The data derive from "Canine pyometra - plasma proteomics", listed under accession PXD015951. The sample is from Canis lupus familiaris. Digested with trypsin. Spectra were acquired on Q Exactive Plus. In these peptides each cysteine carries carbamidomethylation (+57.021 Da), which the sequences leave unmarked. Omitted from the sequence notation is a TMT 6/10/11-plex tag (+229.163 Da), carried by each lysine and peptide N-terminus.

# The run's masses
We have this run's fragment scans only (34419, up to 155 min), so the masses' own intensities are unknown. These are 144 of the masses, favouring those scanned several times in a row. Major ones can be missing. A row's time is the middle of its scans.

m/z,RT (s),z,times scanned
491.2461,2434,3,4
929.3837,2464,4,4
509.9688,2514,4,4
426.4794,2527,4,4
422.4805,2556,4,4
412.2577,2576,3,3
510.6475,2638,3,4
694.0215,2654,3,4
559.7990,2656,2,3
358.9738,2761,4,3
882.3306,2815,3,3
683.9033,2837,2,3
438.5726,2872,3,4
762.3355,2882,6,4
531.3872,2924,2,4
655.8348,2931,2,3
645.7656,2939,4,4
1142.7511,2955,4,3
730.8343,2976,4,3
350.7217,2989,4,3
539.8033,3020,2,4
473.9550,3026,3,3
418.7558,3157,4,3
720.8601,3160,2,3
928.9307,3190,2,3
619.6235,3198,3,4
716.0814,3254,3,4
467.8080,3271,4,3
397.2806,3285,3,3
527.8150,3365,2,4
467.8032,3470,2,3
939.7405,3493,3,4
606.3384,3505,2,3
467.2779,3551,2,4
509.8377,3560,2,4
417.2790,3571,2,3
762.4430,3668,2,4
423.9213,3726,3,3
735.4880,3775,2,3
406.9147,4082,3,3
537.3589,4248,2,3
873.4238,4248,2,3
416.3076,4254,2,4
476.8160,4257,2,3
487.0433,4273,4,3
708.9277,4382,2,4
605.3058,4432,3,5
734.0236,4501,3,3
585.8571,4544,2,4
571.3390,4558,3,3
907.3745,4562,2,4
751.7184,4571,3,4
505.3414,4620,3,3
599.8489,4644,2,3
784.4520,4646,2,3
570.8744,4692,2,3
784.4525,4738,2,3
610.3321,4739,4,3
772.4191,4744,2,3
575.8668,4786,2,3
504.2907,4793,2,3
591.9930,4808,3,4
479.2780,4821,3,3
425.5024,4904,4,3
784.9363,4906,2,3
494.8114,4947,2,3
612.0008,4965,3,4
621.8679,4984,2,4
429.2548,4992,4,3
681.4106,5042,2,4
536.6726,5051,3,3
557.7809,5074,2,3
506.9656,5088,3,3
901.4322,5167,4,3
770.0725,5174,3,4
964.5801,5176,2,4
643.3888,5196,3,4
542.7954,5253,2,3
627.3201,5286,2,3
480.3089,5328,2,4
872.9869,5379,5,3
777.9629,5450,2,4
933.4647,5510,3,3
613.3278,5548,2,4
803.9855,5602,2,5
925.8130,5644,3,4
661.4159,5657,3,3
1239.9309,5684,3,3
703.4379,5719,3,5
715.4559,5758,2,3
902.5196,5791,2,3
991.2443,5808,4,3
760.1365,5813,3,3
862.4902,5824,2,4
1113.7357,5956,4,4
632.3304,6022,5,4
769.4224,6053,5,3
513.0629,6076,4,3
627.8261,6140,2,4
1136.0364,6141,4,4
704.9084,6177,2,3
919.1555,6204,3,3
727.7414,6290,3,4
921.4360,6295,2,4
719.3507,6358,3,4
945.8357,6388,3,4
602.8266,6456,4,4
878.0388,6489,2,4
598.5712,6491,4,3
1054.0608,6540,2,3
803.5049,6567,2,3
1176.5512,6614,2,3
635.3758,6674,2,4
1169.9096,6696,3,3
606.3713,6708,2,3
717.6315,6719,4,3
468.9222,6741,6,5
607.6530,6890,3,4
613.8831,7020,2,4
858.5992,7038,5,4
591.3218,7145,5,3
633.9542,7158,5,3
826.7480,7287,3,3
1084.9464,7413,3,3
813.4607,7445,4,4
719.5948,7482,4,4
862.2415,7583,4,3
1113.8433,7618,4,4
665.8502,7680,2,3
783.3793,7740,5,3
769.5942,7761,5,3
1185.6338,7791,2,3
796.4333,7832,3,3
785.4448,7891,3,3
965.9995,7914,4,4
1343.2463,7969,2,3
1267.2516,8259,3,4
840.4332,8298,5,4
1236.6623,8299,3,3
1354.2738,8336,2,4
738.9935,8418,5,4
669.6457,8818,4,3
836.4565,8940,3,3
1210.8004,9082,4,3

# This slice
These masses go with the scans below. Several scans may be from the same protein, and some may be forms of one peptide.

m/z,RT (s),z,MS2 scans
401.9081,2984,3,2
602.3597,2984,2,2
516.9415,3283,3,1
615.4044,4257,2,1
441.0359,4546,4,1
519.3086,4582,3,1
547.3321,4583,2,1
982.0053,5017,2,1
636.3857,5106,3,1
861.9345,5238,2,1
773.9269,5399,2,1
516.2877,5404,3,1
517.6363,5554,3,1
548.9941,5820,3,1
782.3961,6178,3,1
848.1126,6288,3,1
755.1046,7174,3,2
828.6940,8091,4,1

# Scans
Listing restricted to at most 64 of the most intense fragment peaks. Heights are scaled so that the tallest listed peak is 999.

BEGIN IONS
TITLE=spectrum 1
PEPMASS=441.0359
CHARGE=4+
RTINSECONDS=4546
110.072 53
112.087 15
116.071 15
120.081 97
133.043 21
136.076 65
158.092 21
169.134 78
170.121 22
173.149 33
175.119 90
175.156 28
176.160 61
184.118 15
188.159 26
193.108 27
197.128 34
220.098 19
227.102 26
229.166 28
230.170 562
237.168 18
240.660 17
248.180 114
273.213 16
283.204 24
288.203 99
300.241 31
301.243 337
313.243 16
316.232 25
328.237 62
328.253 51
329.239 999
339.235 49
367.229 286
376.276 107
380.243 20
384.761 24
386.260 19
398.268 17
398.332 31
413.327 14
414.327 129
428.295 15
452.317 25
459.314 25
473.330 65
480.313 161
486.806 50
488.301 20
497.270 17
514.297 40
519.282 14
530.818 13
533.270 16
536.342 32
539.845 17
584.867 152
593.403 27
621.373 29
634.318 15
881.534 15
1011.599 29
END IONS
Peak annotations: 175.119 y1 +R, 288.203 y2 +I, 514.297 y4 +PE, 486.806 y6++ +TK, 536.342 y7++ +V, 584.867 y8++ +P, 367.229 b1 +H, 184.118 b1++, 480.313 b2 +L, 240.660 b2++, 593.403 b3 +L, 158.092 y1-NH3, 497.270 y4-NH3, 386.260 b5-H2O++, 339.235 a1, 452.317 a2, 881.534 internal-PVTKPE, 110.072 H immonium, 112.087 R-NH3 immonium, 230.170 tag ion
Top hit: HLLPVTKPEIR
Estimated probability: 99%
Source protein: Complement C5 (C5, A0A8I3NVC1)

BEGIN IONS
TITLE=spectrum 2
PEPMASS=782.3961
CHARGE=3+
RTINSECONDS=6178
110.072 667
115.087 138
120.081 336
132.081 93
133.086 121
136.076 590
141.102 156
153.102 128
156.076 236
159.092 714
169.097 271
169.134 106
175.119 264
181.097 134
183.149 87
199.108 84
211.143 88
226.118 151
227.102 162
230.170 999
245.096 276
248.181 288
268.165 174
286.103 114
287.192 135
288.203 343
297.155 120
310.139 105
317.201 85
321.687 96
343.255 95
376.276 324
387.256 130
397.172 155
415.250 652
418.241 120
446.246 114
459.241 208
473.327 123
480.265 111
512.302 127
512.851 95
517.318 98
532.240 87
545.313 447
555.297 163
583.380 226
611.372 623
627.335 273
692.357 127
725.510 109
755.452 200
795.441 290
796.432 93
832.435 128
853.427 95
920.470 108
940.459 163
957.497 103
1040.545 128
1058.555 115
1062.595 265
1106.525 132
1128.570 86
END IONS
Peak annotations: 175.119 y1 +R, 418.241 y4 +VSG, 555.297 y5 +H, 692.357 y6 +H, 920.470 y8 +EV, 317.201 b1 +S, 480.265 b2 +Y, 627.335 b3 +F, 853.427 b5 +PE, 940.459 b6 +S, 110.072 H immonium, 120.081 F immonium, 136.076 Y immonium, 159.092 W immonium, 230.170 tag ion
Top hit: SYFPESWLWEVHHVSGR
Estimated probability: 99%
Source protein: Complement C5 (C5, A0A8I3NVC1)

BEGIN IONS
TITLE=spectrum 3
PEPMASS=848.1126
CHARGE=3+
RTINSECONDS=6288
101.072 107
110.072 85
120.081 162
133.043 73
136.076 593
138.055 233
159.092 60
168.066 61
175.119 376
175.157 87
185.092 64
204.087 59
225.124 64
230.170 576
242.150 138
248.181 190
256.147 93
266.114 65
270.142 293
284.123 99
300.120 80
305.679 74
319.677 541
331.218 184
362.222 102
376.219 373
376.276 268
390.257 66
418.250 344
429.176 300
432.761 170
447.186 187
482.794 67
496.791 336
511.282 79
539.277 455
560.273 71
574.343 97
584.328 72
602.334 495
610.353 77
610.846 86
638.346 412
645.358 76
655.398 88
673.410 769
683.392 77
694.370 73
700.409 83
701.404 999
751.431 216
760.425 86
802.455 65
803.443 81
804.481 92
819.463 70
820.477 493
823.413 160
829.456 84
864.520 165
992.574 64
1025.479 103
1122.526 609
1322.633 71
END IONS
Peak annotations: 175.119 y1 +R, 694.370 y5, 823.413 y6 +E, 1025.479 y8 +SD, 1122.526 y9 +P, 1322.633 y11 +SI, 539.277 b3 +DGH, 270.142 b3++, 638.346 b4 +V, 319.677 b4++, 751.431 b5 +I, 376.219 b5++, 864.520 b6 +L, 432.761 b6++, 992.574 b7 +Q, 496.791 b7++, 610.846 b9++ +LD, 602.334 b9-NH3++, 645.358 b10-H2O++, 511.282 a3, 610.353 a4, 185.092 internal-PS, 242.150 internal-LQ, 300.120 internal-PSD, 101.072 Q immonium, 110.072 H immonium, 120.081 F immonium, 133.043 C(cam) immonium, 230.170 tag ion
Top hit: DGHVILQLDSIPSDEFLCVR
Estimated probability: 99%
Source protein: Complement C5 (C5, A0A8I3NVC1)

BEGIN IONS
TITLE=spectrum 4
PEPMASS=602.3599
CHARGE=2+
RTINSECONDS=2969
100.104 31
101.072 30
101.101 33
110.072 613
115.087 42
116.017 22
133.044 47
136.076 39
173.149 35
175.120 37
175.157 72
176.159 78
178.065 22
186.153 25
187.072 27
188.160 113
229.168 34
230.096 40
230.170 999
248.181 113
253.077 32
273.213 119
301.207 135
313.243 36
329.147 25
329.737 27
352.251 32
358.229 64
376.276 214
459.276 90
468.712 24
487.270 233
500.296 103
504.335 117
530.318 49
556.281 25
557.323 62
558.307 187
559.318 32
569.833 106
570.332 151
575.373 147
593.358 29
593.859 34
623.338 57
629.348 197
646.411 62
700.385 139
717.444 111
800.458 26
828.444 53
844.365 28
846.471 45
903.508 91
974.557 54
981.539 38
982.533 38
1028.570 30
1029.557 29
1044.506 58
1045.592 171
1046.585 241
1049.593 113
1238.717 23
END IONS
Peak annotations: 376.276 y1 +K, 504.335 y2 +Q, 575.373 y3 +A, 646.411 y4 +A, 717.444 y5 +A, 903.508 y7 +GE, 301.207 b1 +A, 358.229 b2 +G, 487.270 b3 +E, 558.307 b4 +A, 629.348 b5 +A, 700.385 b6 +A, 828.444 b7 +Q, 273.213 a1, 459.276 a3, 530.318 a4, 593.358 parent-H2O++, 329.147 internal-GEAA, 101.072 Q immonium, 230.170 tag ion, 593.859 parent-H2O++ isotope
Top hit: AGEAAAQK
Estimated probability: 99%
Source protein: Complement C5 (C5, A0A8I3NVC1)

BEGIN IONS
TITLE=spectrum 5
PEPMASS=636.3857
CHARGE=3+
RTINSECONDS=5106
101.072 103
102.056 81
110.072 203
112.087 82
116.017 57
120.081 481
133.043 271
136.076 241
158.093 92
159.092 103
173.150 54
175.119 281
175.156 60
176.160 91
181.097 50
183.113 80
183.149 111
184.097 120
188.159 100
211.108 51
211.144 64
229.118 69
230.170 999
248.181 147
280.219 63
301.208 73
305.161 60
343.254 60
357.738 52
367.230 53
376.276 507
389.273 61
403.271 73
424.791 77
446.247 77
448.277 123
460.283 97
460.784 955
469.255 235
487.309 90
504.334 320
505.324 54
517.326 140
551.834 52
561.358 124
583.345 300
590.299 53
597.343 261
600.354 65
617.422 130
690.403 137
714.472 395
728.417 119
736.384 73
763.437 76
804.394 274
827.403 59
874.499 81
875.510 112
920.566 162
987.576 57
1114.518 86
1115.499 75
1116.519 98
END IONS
Peak annotations: 376.276 y1 +K, 504.334 y2 +Q, 617.422 y3 +L, 714.472 y4 +P, 357.738 y4++, 874.499 y5 +C, 403.271 b3++ +KAF, 920.566 b4 +D, 460.784 b4++, 517.326 b5++ +L, 597.343 b6++ +C, 487.309 y2-NH3, 101.072 Q immonium, 120.081 F immonium, 133.043 C(cam) immonium, 230.170 tag ion
Top hit: KAFDLCPLQK
Estimated probability: 99%
Source protein: Complement C5 (C5, A0A8I3NVC1)
Likely also present: TDGSVDFFR (2+, m/z 636.83): 175.119 y1, 446.247 b2, 469.255 y3, 590.299 b4, 804.394 b6, 827.403 y7

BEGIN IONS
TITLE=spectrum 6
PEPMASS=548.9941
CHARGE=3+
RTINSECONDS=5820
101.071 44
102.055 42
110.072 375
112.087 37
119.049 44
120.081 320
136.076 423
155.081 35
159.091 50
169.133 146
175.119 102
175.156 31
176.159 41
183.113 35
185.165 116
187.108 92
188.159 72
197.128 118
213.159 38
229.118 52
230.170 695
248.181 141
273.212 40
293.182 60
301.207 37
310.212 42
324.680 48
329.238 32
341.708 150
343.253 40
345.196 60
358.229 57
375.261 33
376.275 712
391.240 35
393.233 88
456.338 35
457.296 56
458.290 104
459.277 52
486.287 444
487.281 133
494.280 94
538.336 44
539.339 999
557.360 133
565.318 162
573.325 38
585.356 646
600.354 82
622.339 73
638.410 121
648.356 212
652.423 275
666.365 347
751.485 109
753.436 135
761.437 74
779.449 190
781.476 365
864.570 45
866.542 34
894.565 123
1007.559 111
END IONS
Peak annotations: 376.275 y1 +K, 539.339 y2 +Y, 638.410 y3 +V, 753.436 y4 +D, 393.233 b1 +Y, 494.280 b2 +T, 565.318 b3 +A, 666.365 b4 +T, 779.449 b5 +L, 1007.559 b7 +LD, 648.356 b4-H2O, 761.437 b5-H2O, 136.076 Y immonium, 230.170 tag ion
Top hit: YTATLLDVYK
Estimated probability: 99%
Source protein: Complement C5 (C5, A0A8I3NVC1)
Likely also present: AGQVPVLVIYK (3+, m/z 549.02): 358.229 b2, 486.287 b3, 585.356 b4, 652.423 y3, 781.476 b6, 864.570 y5, 894.565 b7

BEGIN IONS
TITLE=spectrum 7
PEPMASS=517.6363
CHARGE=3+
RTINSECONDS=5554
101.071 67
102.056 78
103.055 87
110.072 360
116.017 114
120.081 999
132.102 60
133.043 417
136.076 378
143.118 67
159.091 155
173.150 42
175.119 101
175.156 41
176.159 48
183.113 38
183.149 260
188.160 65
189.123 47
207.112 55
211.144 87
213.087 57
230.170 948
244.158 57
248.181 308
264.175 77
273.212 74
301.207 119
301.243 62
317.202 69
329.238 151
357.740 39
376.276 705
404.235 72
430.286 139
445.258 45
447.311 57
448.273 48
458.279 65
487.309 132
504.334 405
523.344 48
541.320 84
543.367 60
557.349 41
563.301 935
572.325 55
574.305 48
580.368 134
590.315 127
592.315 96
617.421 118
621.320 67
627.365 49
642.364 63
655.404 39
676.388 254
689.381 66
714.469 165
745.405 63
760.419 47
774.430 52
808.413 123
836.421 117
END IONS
Peak annotations: 376.276 y1 +K, 504.334 y2 +Q, 617.421 y3 +L, 714.469 y4 +P, 357.740 y4++, 301.207 b1 +A, 448.273 b2 +F, 563.301 b3 +D, 676.388 b4 +L, 836.421 b5 +C, 487.309 y2-NH3, 244.158 y2-NH3++, 273.212 a1, 183.149 internal-PL-CO, 211.144 internal-PL, 101.071 Q immonium, 120.081 F immonium, 133.043 C(cam) immonium, 230.170 tag ion
Top hit: AFDLCPLQK picked at isotope +1
Estimated probability: 99%
Source protein: Complement C5 (C5, A0A8I3NVC1)

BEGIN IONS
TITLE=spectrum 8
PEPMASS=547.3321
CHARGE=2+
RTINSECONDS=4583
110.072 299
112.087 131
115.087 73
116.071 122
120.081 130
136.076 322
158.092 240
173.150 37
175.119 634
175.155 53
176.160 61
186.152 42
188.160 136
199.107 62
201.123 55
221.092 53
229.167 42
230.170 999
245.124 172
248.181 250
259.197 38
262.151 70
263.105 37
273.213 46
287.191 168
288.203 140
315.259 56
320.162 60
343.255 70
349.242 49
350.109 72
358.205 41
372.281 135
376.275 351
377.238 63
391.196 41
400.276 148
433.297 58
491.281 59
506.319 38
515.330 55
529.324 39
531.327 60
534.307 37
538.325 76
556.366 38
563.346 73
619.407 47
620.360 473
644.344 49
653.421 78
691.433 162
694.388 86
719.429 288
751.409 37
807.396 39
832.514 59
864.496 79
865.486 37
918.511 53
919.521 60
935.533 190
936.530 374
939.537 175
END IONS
Peak annotations: 175.119 y1 +R, 262.151 y2 +S, 531.327 y5 +GVI, 694.388 y6 +Y, 287.191 b1 +G, 400.276 b2 +I, 620.360 b4 +YG, 719.429 b5 +V, 832.514 b6 +I, 158.092 y1-NH3, 245.124 y2-NH3, 358.205 y3-NH3, 259.197 a1, 372.281 a2, 691.433 a5, 538.325 parent-H2O++, 320.162 internal-YGV, 112.087 R-NH3 immonium, 136.076 Y immonium, 230.170 tag ion
Top hit: GIYGVISR
Estimated probability: 99%
Source protein: Complement C5 (C5, A0A8I3NVC1)

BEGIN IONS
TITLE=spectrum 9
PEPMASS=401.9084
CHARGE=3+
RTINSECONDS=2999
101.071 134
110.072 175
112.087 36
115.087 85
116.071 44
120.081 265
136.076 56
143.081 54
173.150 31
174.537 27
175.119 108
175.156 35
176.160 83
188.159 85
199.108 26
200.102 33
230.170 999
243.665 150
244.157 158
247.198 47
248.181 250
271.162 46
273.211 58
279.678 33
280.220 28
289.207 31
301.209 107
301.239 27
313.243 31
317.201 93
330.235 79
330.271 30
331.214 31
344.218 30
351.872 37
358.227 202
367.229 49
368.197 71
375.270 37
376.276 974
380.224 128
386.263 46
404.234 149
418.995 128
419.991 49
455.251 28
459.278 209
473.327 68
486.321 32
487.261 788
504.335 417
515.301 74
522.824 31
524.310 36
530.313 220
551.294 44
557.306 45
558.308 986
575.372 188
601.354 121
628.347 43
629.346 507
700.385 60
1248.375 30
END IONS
The same neutral mass as scan 4, in a different charge state. Shared peaks include scan 4's b1, b2, b4, b5, b6, y1, y2 and y3.
Peak annotations: 376.276 y1 +K, 504.335 y2 +Q, 575.372 y3 +A, 301.209 b1 +A, 358.227 b2 +G, 558.308 b4 +EA, 629.346 b5 +A, 700.385 b6 +A, 486.321 y2-H2O, 244.157 y2-NH3++, 279.678 y3-NH3++, 273.211 a1, 330.235 a2, 459.278 a3, 530.313 a4, 601.354 a5, 115.087 internal-AA-CO, 143.081 internal-AA, 200.102 internal-AQ, 101.071 Q immonium, 230.170 tag ion
Top hit: AGEAAAQK
Estimated probability: 99%
Source protein: Complement C5 (C5, A0A8I3NVC1)

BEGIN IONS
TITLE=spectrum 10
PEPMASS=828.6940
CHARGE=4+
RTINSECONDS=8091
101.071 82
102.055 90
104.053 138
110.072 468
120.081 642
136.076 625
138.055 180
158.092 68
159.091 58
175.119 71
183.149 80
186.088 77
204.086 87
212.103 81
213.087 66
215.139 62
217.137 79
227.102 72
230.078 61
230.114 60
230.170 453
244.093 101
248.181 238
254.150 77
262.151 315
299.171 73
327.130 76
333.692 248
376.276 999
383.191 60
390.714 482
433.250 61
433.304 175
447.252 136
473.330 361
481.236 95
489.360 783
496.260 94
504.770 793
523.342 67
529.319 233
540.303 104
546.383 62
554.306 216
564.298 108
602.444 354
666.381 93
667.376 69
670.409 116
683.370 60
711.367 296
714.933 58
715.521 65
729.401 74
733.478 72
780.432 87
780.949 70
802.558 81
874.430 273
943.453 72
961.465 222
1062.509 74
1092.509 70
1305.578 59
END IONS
Peak annotations: 376.276 y1 +K, 489.360 y2 +I, 602.444 y3 +L, 715.521 y4 +L, 802.558 y5 +S, 564.298 b4, 711.367 b5 +F, 874.430 b6 +Y, 961.465 b7 +S, 1062.509 b8 +T, 943.453 b7-H2O, 683.370 a5, 299.171 internal-INA, 101.071 Q immonium, 102.055 E immonium, 120.081 F immonium, 136.076 Y immonium, 230.170 tag ion
Top hit: YGGGFYSTQDTINAIEGLTEYSLLIK
Estimated probability: 90%
Source protein: Complement C5 (C5, A0A8I3NVC1)

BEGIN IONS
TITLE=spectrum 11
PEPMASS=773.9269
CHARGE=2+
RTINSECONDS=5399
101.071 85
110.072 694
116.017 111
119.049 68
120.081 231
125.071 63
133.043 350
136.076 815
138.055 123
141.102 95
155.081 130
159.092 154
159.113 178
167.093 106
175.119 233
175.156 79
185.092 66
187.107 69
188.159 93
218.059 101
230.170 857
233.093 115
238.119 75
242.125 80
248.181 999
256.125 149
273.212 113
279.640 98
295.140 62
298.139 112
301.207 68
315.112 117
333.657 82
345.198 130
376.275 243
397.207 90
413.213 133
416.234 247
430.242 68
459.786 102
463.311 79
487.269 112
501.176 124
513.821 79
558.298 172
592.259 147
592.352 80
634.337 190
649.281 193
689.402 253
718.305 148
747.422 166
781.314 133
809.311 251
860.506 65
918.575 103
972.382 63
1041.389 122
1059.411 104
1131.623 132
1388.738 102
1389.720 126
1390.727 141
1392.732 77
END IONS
Peak annotations: 175.119 y1 +R, 430.242 y4 +PSA, 558.298 y6 +GA, 1131.623 y11, 301.207 b1 +A, 416.234 b2 +D, 487.269 b3 +A, 634.337 b4 +F, 747.422 b5 +L, 860.506 b6 +L, 413.213 y4-NH3, 273.212 a1, 120.081 F immonium, 230.170 tag ion
Top hit: ADAFLLEGAPSAR
Estimated probability: 99%
Source protein: Complement C5 (C5, A0A8I3NVC1)

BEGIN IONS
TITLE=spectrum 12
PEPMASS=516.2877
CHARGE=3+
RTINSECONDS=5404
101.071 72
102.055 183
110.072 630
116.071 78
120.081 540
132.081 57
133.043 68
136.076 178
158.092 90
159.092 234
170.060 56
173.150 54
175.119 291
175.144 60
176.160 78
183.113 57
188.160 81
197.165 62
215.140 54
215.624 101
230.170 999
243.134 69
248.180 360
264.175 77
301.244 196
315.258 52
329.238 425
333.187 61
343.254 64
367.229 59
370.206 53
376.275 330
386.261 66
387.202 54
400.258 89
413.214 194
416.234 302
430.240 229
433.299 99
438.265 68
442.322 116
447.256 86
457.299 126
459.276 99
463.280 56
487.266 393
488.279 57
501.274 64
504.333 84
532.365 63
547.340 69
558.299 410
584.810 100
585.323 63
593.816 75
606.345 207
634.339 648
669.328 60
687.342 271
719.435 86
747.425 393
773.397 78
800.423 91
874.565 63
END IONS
The same neutral mass as scan 11, in a different charge state and at about the same time. The peaks in common include that scan's b2, b3, b4, b5, y1, y4 and y6.
Peak annotations: 175.119 y1 +R, 333.187 y3 +SA, 430.240 y4 +P, 215.624 y4++, 501.274 y5 +A, 558.299 y6 +G, 687.342 y7 +E, 800.423 y8 +L, 416.234 b2 +AD, 487.266 b3 +A, 634.339 b4 +F, 747.425 b5 +L, 158.092 y1-NH3, 413.214 y4-NH3, 669.328 y7-H2O, 459.276 a3, 606.345 a4, 102.055 E immonium, 120.081 F immonium, 230.170 tag ion
Top hit: ADAFLLEGAPSAR
Estimated probability: 99%
Source protein: Complement C5 (C5, A0A8I3NVC1)

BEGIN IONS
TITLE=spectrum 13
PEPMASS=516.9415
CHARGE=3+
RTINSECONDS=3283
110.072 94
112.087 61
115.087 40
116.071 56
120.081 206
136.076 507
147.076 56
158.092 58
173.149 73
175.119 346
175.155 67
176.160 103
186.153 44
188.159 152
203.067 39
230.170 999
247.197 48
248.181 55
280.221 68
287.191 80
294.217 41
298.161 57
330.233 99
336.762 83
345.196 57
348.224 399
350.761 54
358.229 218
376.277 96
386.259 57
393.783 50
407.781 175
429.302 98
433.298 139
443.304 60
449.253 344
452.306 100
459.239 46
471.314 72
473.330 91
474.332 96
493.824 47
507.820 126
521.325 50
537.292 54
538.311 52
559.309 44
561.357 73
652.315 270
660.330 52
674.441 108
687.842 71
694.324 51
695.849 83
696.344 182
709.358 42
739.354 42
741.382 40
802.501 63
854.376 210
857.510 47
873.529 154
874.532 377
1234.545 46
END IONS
Peak annotations: 175.119 y1 +R, 348.224 y3++ +YK, 449.253 y5++ +SD, 287.191 b1 +G, 537.292 b3 +YS, 652.315 b4 +D, 739.354 b5 +S, 854.376 b6 +D, 687.842 b8++ +YK, 158.092 y1-NH3, 112.087 R-NH3 immonium, 136.076 Y immonium, 230.170 tag ion
Top hit: GYSDSDYKR
Estimated probability: 98%
Source protein: Complement C5 (C5, A0A8I3NVC1)

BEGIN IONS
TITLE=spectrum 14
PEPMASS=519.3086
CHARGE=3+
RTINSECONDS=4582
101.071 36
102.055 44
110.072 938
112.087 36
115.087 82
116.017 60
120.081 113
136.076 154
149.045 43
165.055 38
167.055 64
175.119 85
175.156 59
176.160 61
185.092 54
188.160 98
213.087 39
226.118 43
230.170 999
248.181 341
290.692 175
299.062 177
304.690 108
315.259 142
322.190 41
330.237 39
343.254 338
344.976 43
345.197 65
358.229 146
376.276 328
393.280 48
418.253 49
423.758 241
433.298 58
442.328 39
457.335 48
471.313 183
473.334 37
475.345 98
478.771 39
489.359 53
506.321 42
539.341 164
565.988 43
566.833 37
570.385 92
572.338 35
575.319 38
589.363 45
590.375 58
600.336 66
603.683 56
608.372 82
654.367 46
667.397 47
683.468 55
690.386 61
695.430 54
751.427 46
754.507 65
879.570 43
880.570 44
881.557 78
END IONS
Peak annotations: 376.276 y1 +K, 475.345 y2 +V, 590.375 y3 +D, 358.229 b1 +Q, 471.313 b2 +L, 608.372 b3 +H, 304.690 b3++, 418.253 b5++ +LN, 457.335 y2-H2O, 330.237 a1, 101.071 Q immonium, 110.072 H immonium, 230.170 tag ion
Top hit: QLHLNMDVK
Estimated probability: 99%
Source protein: Complement C5 (C5, A0A8I3NVC1)

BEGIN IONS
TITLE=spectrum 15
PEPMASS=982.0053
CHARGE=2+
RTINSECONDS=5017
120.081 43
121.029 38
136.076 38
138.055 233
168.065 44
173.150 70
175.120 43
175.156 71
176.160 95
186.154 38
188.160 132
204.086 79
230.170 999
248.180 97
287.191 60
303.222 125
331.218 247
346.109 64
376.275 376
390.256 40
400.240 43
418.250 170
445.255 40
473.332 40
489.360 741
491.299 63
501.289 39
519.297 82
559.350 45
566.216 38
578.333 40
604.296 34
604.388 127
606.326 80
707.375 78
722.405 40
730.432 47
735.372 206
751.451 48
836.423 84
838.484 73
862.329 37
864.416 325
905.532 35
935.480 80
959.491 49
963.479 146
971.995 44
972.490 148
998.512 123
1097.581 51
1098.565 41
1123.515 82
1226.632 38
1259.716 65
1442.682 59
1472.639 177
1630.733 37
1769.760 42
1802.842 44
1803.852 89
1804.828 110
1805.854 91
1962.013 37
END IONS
Peak annotations: 376.275 y1 +K, 489.360 y2 +L, 604.388 y3 +D, 751.451 y4 +F, 838.484 y5 +S, 998.512 y6 +C, 1097.581 y7 +V, 1226.632 y8 +E, 1442.682 y10 +SE, 331.218 b1 +T, 418.250 b2 +S, 519.297 b3 +T, 606.326 b4 +S, 735.372 b5 +E, 864.416 b6 +E, 963.479 b7 +V, 1123.515 b8 +C, 1472.639 b11 +SFD, 400.240 b2-H2O, 501.289 b3-H2O, 303.222 a1, 390.256 a2, 491.299 a3, 578.333 a4, 707.375 a5, 836.423 a6, 971.995 parent-H2O++, 972.490 parent-NH3++, 120.081 F immonium, 230.170 tag ion
Top hit: TSTSEEVCSFDLK picked at isotope +2
Estimated probability: 99%
Source protein: Complement C5 (C5, A0A8I3NVC1)

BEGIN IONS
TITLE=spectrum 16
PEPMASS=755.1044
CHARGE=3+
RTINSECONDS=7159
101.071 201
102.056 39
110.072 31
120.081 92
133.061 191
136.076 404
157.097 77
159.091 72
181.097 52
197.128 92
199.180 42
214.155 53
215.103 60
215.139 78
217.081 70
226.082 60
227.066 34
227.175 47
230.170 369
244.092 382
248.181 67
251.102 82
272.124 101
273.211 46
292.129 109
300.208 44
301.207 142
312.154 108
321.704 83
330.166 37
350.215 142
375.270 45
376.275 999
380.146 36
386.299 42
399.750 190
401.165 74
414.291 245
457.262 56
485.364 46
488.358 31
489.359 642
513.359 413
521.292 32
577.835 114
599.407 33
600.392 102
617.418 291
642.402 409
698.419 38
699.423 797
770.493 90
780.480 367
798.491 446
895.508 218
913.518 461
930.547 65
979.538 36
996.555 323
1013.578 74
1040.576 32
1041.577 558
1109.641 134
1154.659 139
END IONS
Peak annotations: 376.275 y1 +K, 489.359 y2 +I, 617.418 y3 +Q, 780.480 y4 +Y, 895.508 y5 +D, 996.555 y6 +T, 1109.641 y7 +L, 301.207 b1 +A, 414.291 b2 +L, 513.359 b3 +V, 642.402 b4 +E, 699.423 b5 +G, 798.491 b6 +V, 913.518 b7 +D, 1041.577 b8 +Q, 1154.659 b9 +L, 599.407 y3-H2O, 600.392 y3-NH3, 979.538 y6-NH3, 273.211 a1, 386.299 a2, 485.364 a3, 770.493 a6, 1013.578 a8, 157.097 internal-GV, 197.128 internal-LT-H2O, 199.180 internal-LL-CO, 215.103 internal-VD, 215.139 internal-LT, 217.081 internal-TD, 227.175 internal-LL, 244.092 internal-DQ, 272.124 internal-GVD, 292.129 internal-YQ, 312.154 internal-LTD-H2O, 330.166 internal-LTD, 380.146 internal-TDY, 401.165 internal-EGVD, 101.071 Q immonium, 102.056 E immonium, 136.076 Y immonium, 230.170 tag ion
Top hit: ALVEGVDQLLTDYQIK
Estimated probability: 99%
Source protein: Complement C5 (C5, A0A8I3NVC1)

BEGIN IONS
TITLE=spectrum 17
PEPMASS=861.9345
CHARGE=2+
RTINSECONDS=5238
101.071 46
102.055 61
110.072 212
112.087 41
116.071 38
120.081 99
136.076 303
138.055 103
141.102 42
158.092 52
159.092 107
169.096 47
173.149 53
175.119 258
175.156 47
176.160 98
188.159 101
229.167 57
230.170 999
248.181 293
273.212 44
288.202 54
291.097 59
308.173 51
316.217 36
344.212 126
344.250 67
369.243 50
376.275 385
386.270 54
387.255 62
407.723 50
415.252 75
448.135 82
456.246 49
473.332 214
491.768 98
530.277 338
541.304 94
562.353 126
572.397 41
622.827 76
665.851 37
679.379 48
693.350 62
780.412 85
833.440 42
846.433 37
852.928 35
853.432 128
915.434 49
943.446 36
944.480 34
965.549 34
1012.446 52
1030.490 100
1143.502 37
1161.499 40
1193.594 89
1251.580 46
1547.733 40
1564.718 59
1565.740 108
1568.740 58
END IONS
Peak annotations: 376.275 y1 +K, 562.353 y2 +W, 780.412 y4 +SM, 1193.594 y7 +YSY, 344.212 b1 +N, 415.252 b2 +A, 530.277 b3 +D, 693.350 b4 +Y, 943.446 b6 +SY, 1161.499 b8 +SM, 1012.446 b7-H2O, 1143.502 b8-H2O, 316.217 a1, 387.255 a2, 852.928 parent-H2O++, 853.432 parent-NH3++, 136.076 Y immonium, 159.092 W immonium, 230.170 tag ion
Top hit: NADYSYSMWK
Estimated probability: 99%
Source protein: Complement C5 (C5, A0A8I3NVC1)

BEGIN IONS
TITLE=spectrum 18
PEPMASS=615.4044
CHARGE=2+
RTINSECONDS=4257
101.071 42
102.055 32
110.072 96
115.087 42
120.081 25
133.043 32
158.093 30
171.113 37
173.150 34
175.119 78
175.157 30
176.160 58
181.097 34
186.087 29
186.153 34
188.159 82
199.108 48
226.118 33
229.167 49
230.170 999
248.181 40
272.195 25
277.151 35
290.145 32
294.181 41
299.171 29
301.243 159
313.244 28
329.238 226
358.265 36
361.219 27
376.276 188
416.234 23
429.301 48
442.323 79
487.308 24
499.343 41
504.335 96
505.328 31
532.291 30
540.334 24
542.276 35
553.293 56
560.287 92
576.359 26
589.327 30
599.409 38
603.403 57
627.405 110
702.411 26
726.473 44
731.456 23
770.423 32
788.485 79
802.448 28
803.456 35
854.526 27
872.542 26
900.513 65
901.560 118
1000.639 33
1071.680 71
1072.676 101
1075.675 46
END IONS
Peak annotations: 376.276 y1 +K, 504.335 y2 +Q, 603.403 y3 +V, 731.456 y4 +Q, 788.485 y5 +G, 901.560 y6 +L, 329.238 b1 +V, 442.323 b2 +L, 499.343 b3 +G, 627.405 b4 +Q, 726.473 b5 +V, 854.526 b6 +Q, 358.265 y1-H2O, 487.308 y2-NH3, 301.243 a1, 599.409 a4, 299.171 internal-LGQ, 101.071 Q immonium, 230.170 tag ion
Top hit: VLGQVQK
Estimated probability: 99%
Source protein: Complement C5 (C5, A0A8I3NVC1)

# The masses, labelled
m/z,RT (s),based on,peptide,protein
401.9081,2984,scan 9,AGEAAAQK,Complement C5 (A0A8I3NVC1)
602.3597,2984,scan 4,AGEAAAQK,Complement C5 (A0A8I3NVC1)
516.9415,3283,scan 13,GYSDSDYKR,Complement C5 (A0A8I3NVC1)
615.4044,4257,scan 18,VLGQVQK,Complement C5 (A0A8I3NVC1)
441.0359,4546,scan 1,HLLPVTKPEIR,Complement C5 (A0A8I3NVC1)
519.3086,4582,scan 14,QLHLNMDVK,Complement C5 (A0A8I3NVC1)
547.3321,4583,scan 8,GIYGVISR,Complement C5 (A0A8I3NVC1)
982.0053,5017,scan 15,TSTSEEVCSFDLK picked at isotope +2,Complement C5 (A0A8I3NVC1)
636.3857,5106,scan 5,KAFDLCPLQK,Complement C5 (A0A8I3NVC1)
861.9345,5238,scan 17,NADYSYSMWK,Complement C5 (A0A8I3NVC1)
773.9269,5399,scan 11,ADAFLLEGAPSAR,Complement C5 (A0A8I3NVC1)
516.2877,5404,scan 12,ADAFLLEGAPSAR,Complement C5 (A0A8I3NVC1)
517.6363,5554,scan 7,AFDLCPLQK picked at isotope +1,Complement C5 (A0A8I3NVC1)
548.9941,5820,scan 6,YTATLLDVYK,Complement C5 (A0A8I3NVC1)
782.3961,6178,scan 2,SYFPESWLWEVHHVSGR,Complement C5 (A0A8I3NVC1)
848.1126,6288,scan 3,DGHVILQLDSIPSDEFLCVR,Complement C5 (A0A8I3NVC1)
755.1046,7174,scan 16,ALVEGVDQLLTDYQIK,Complement C5 (A0A8I3NVC1)
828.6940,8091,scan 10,YGGGFYSTQDTINAIEGLTEYSLLIK,Complement C5 (A0A8I3NVC1)

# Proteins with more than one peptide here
- Scans 1, 2, 3, 4, 5, 6, 7, 8, 9, 10, 11, 12, 13, 14, 15, 16, 17 and 18: 16 peptides of Complement C5 (C5, A0A8I3NVC1). These scans cover residues 755-782, 948-955, 1061-1070, 1085-1091, 1154-1163, 1171-1183, 1280-1314, 1368-1380, 1393-1401, 1441-1476 and 1577-1594 of its 1680 residues.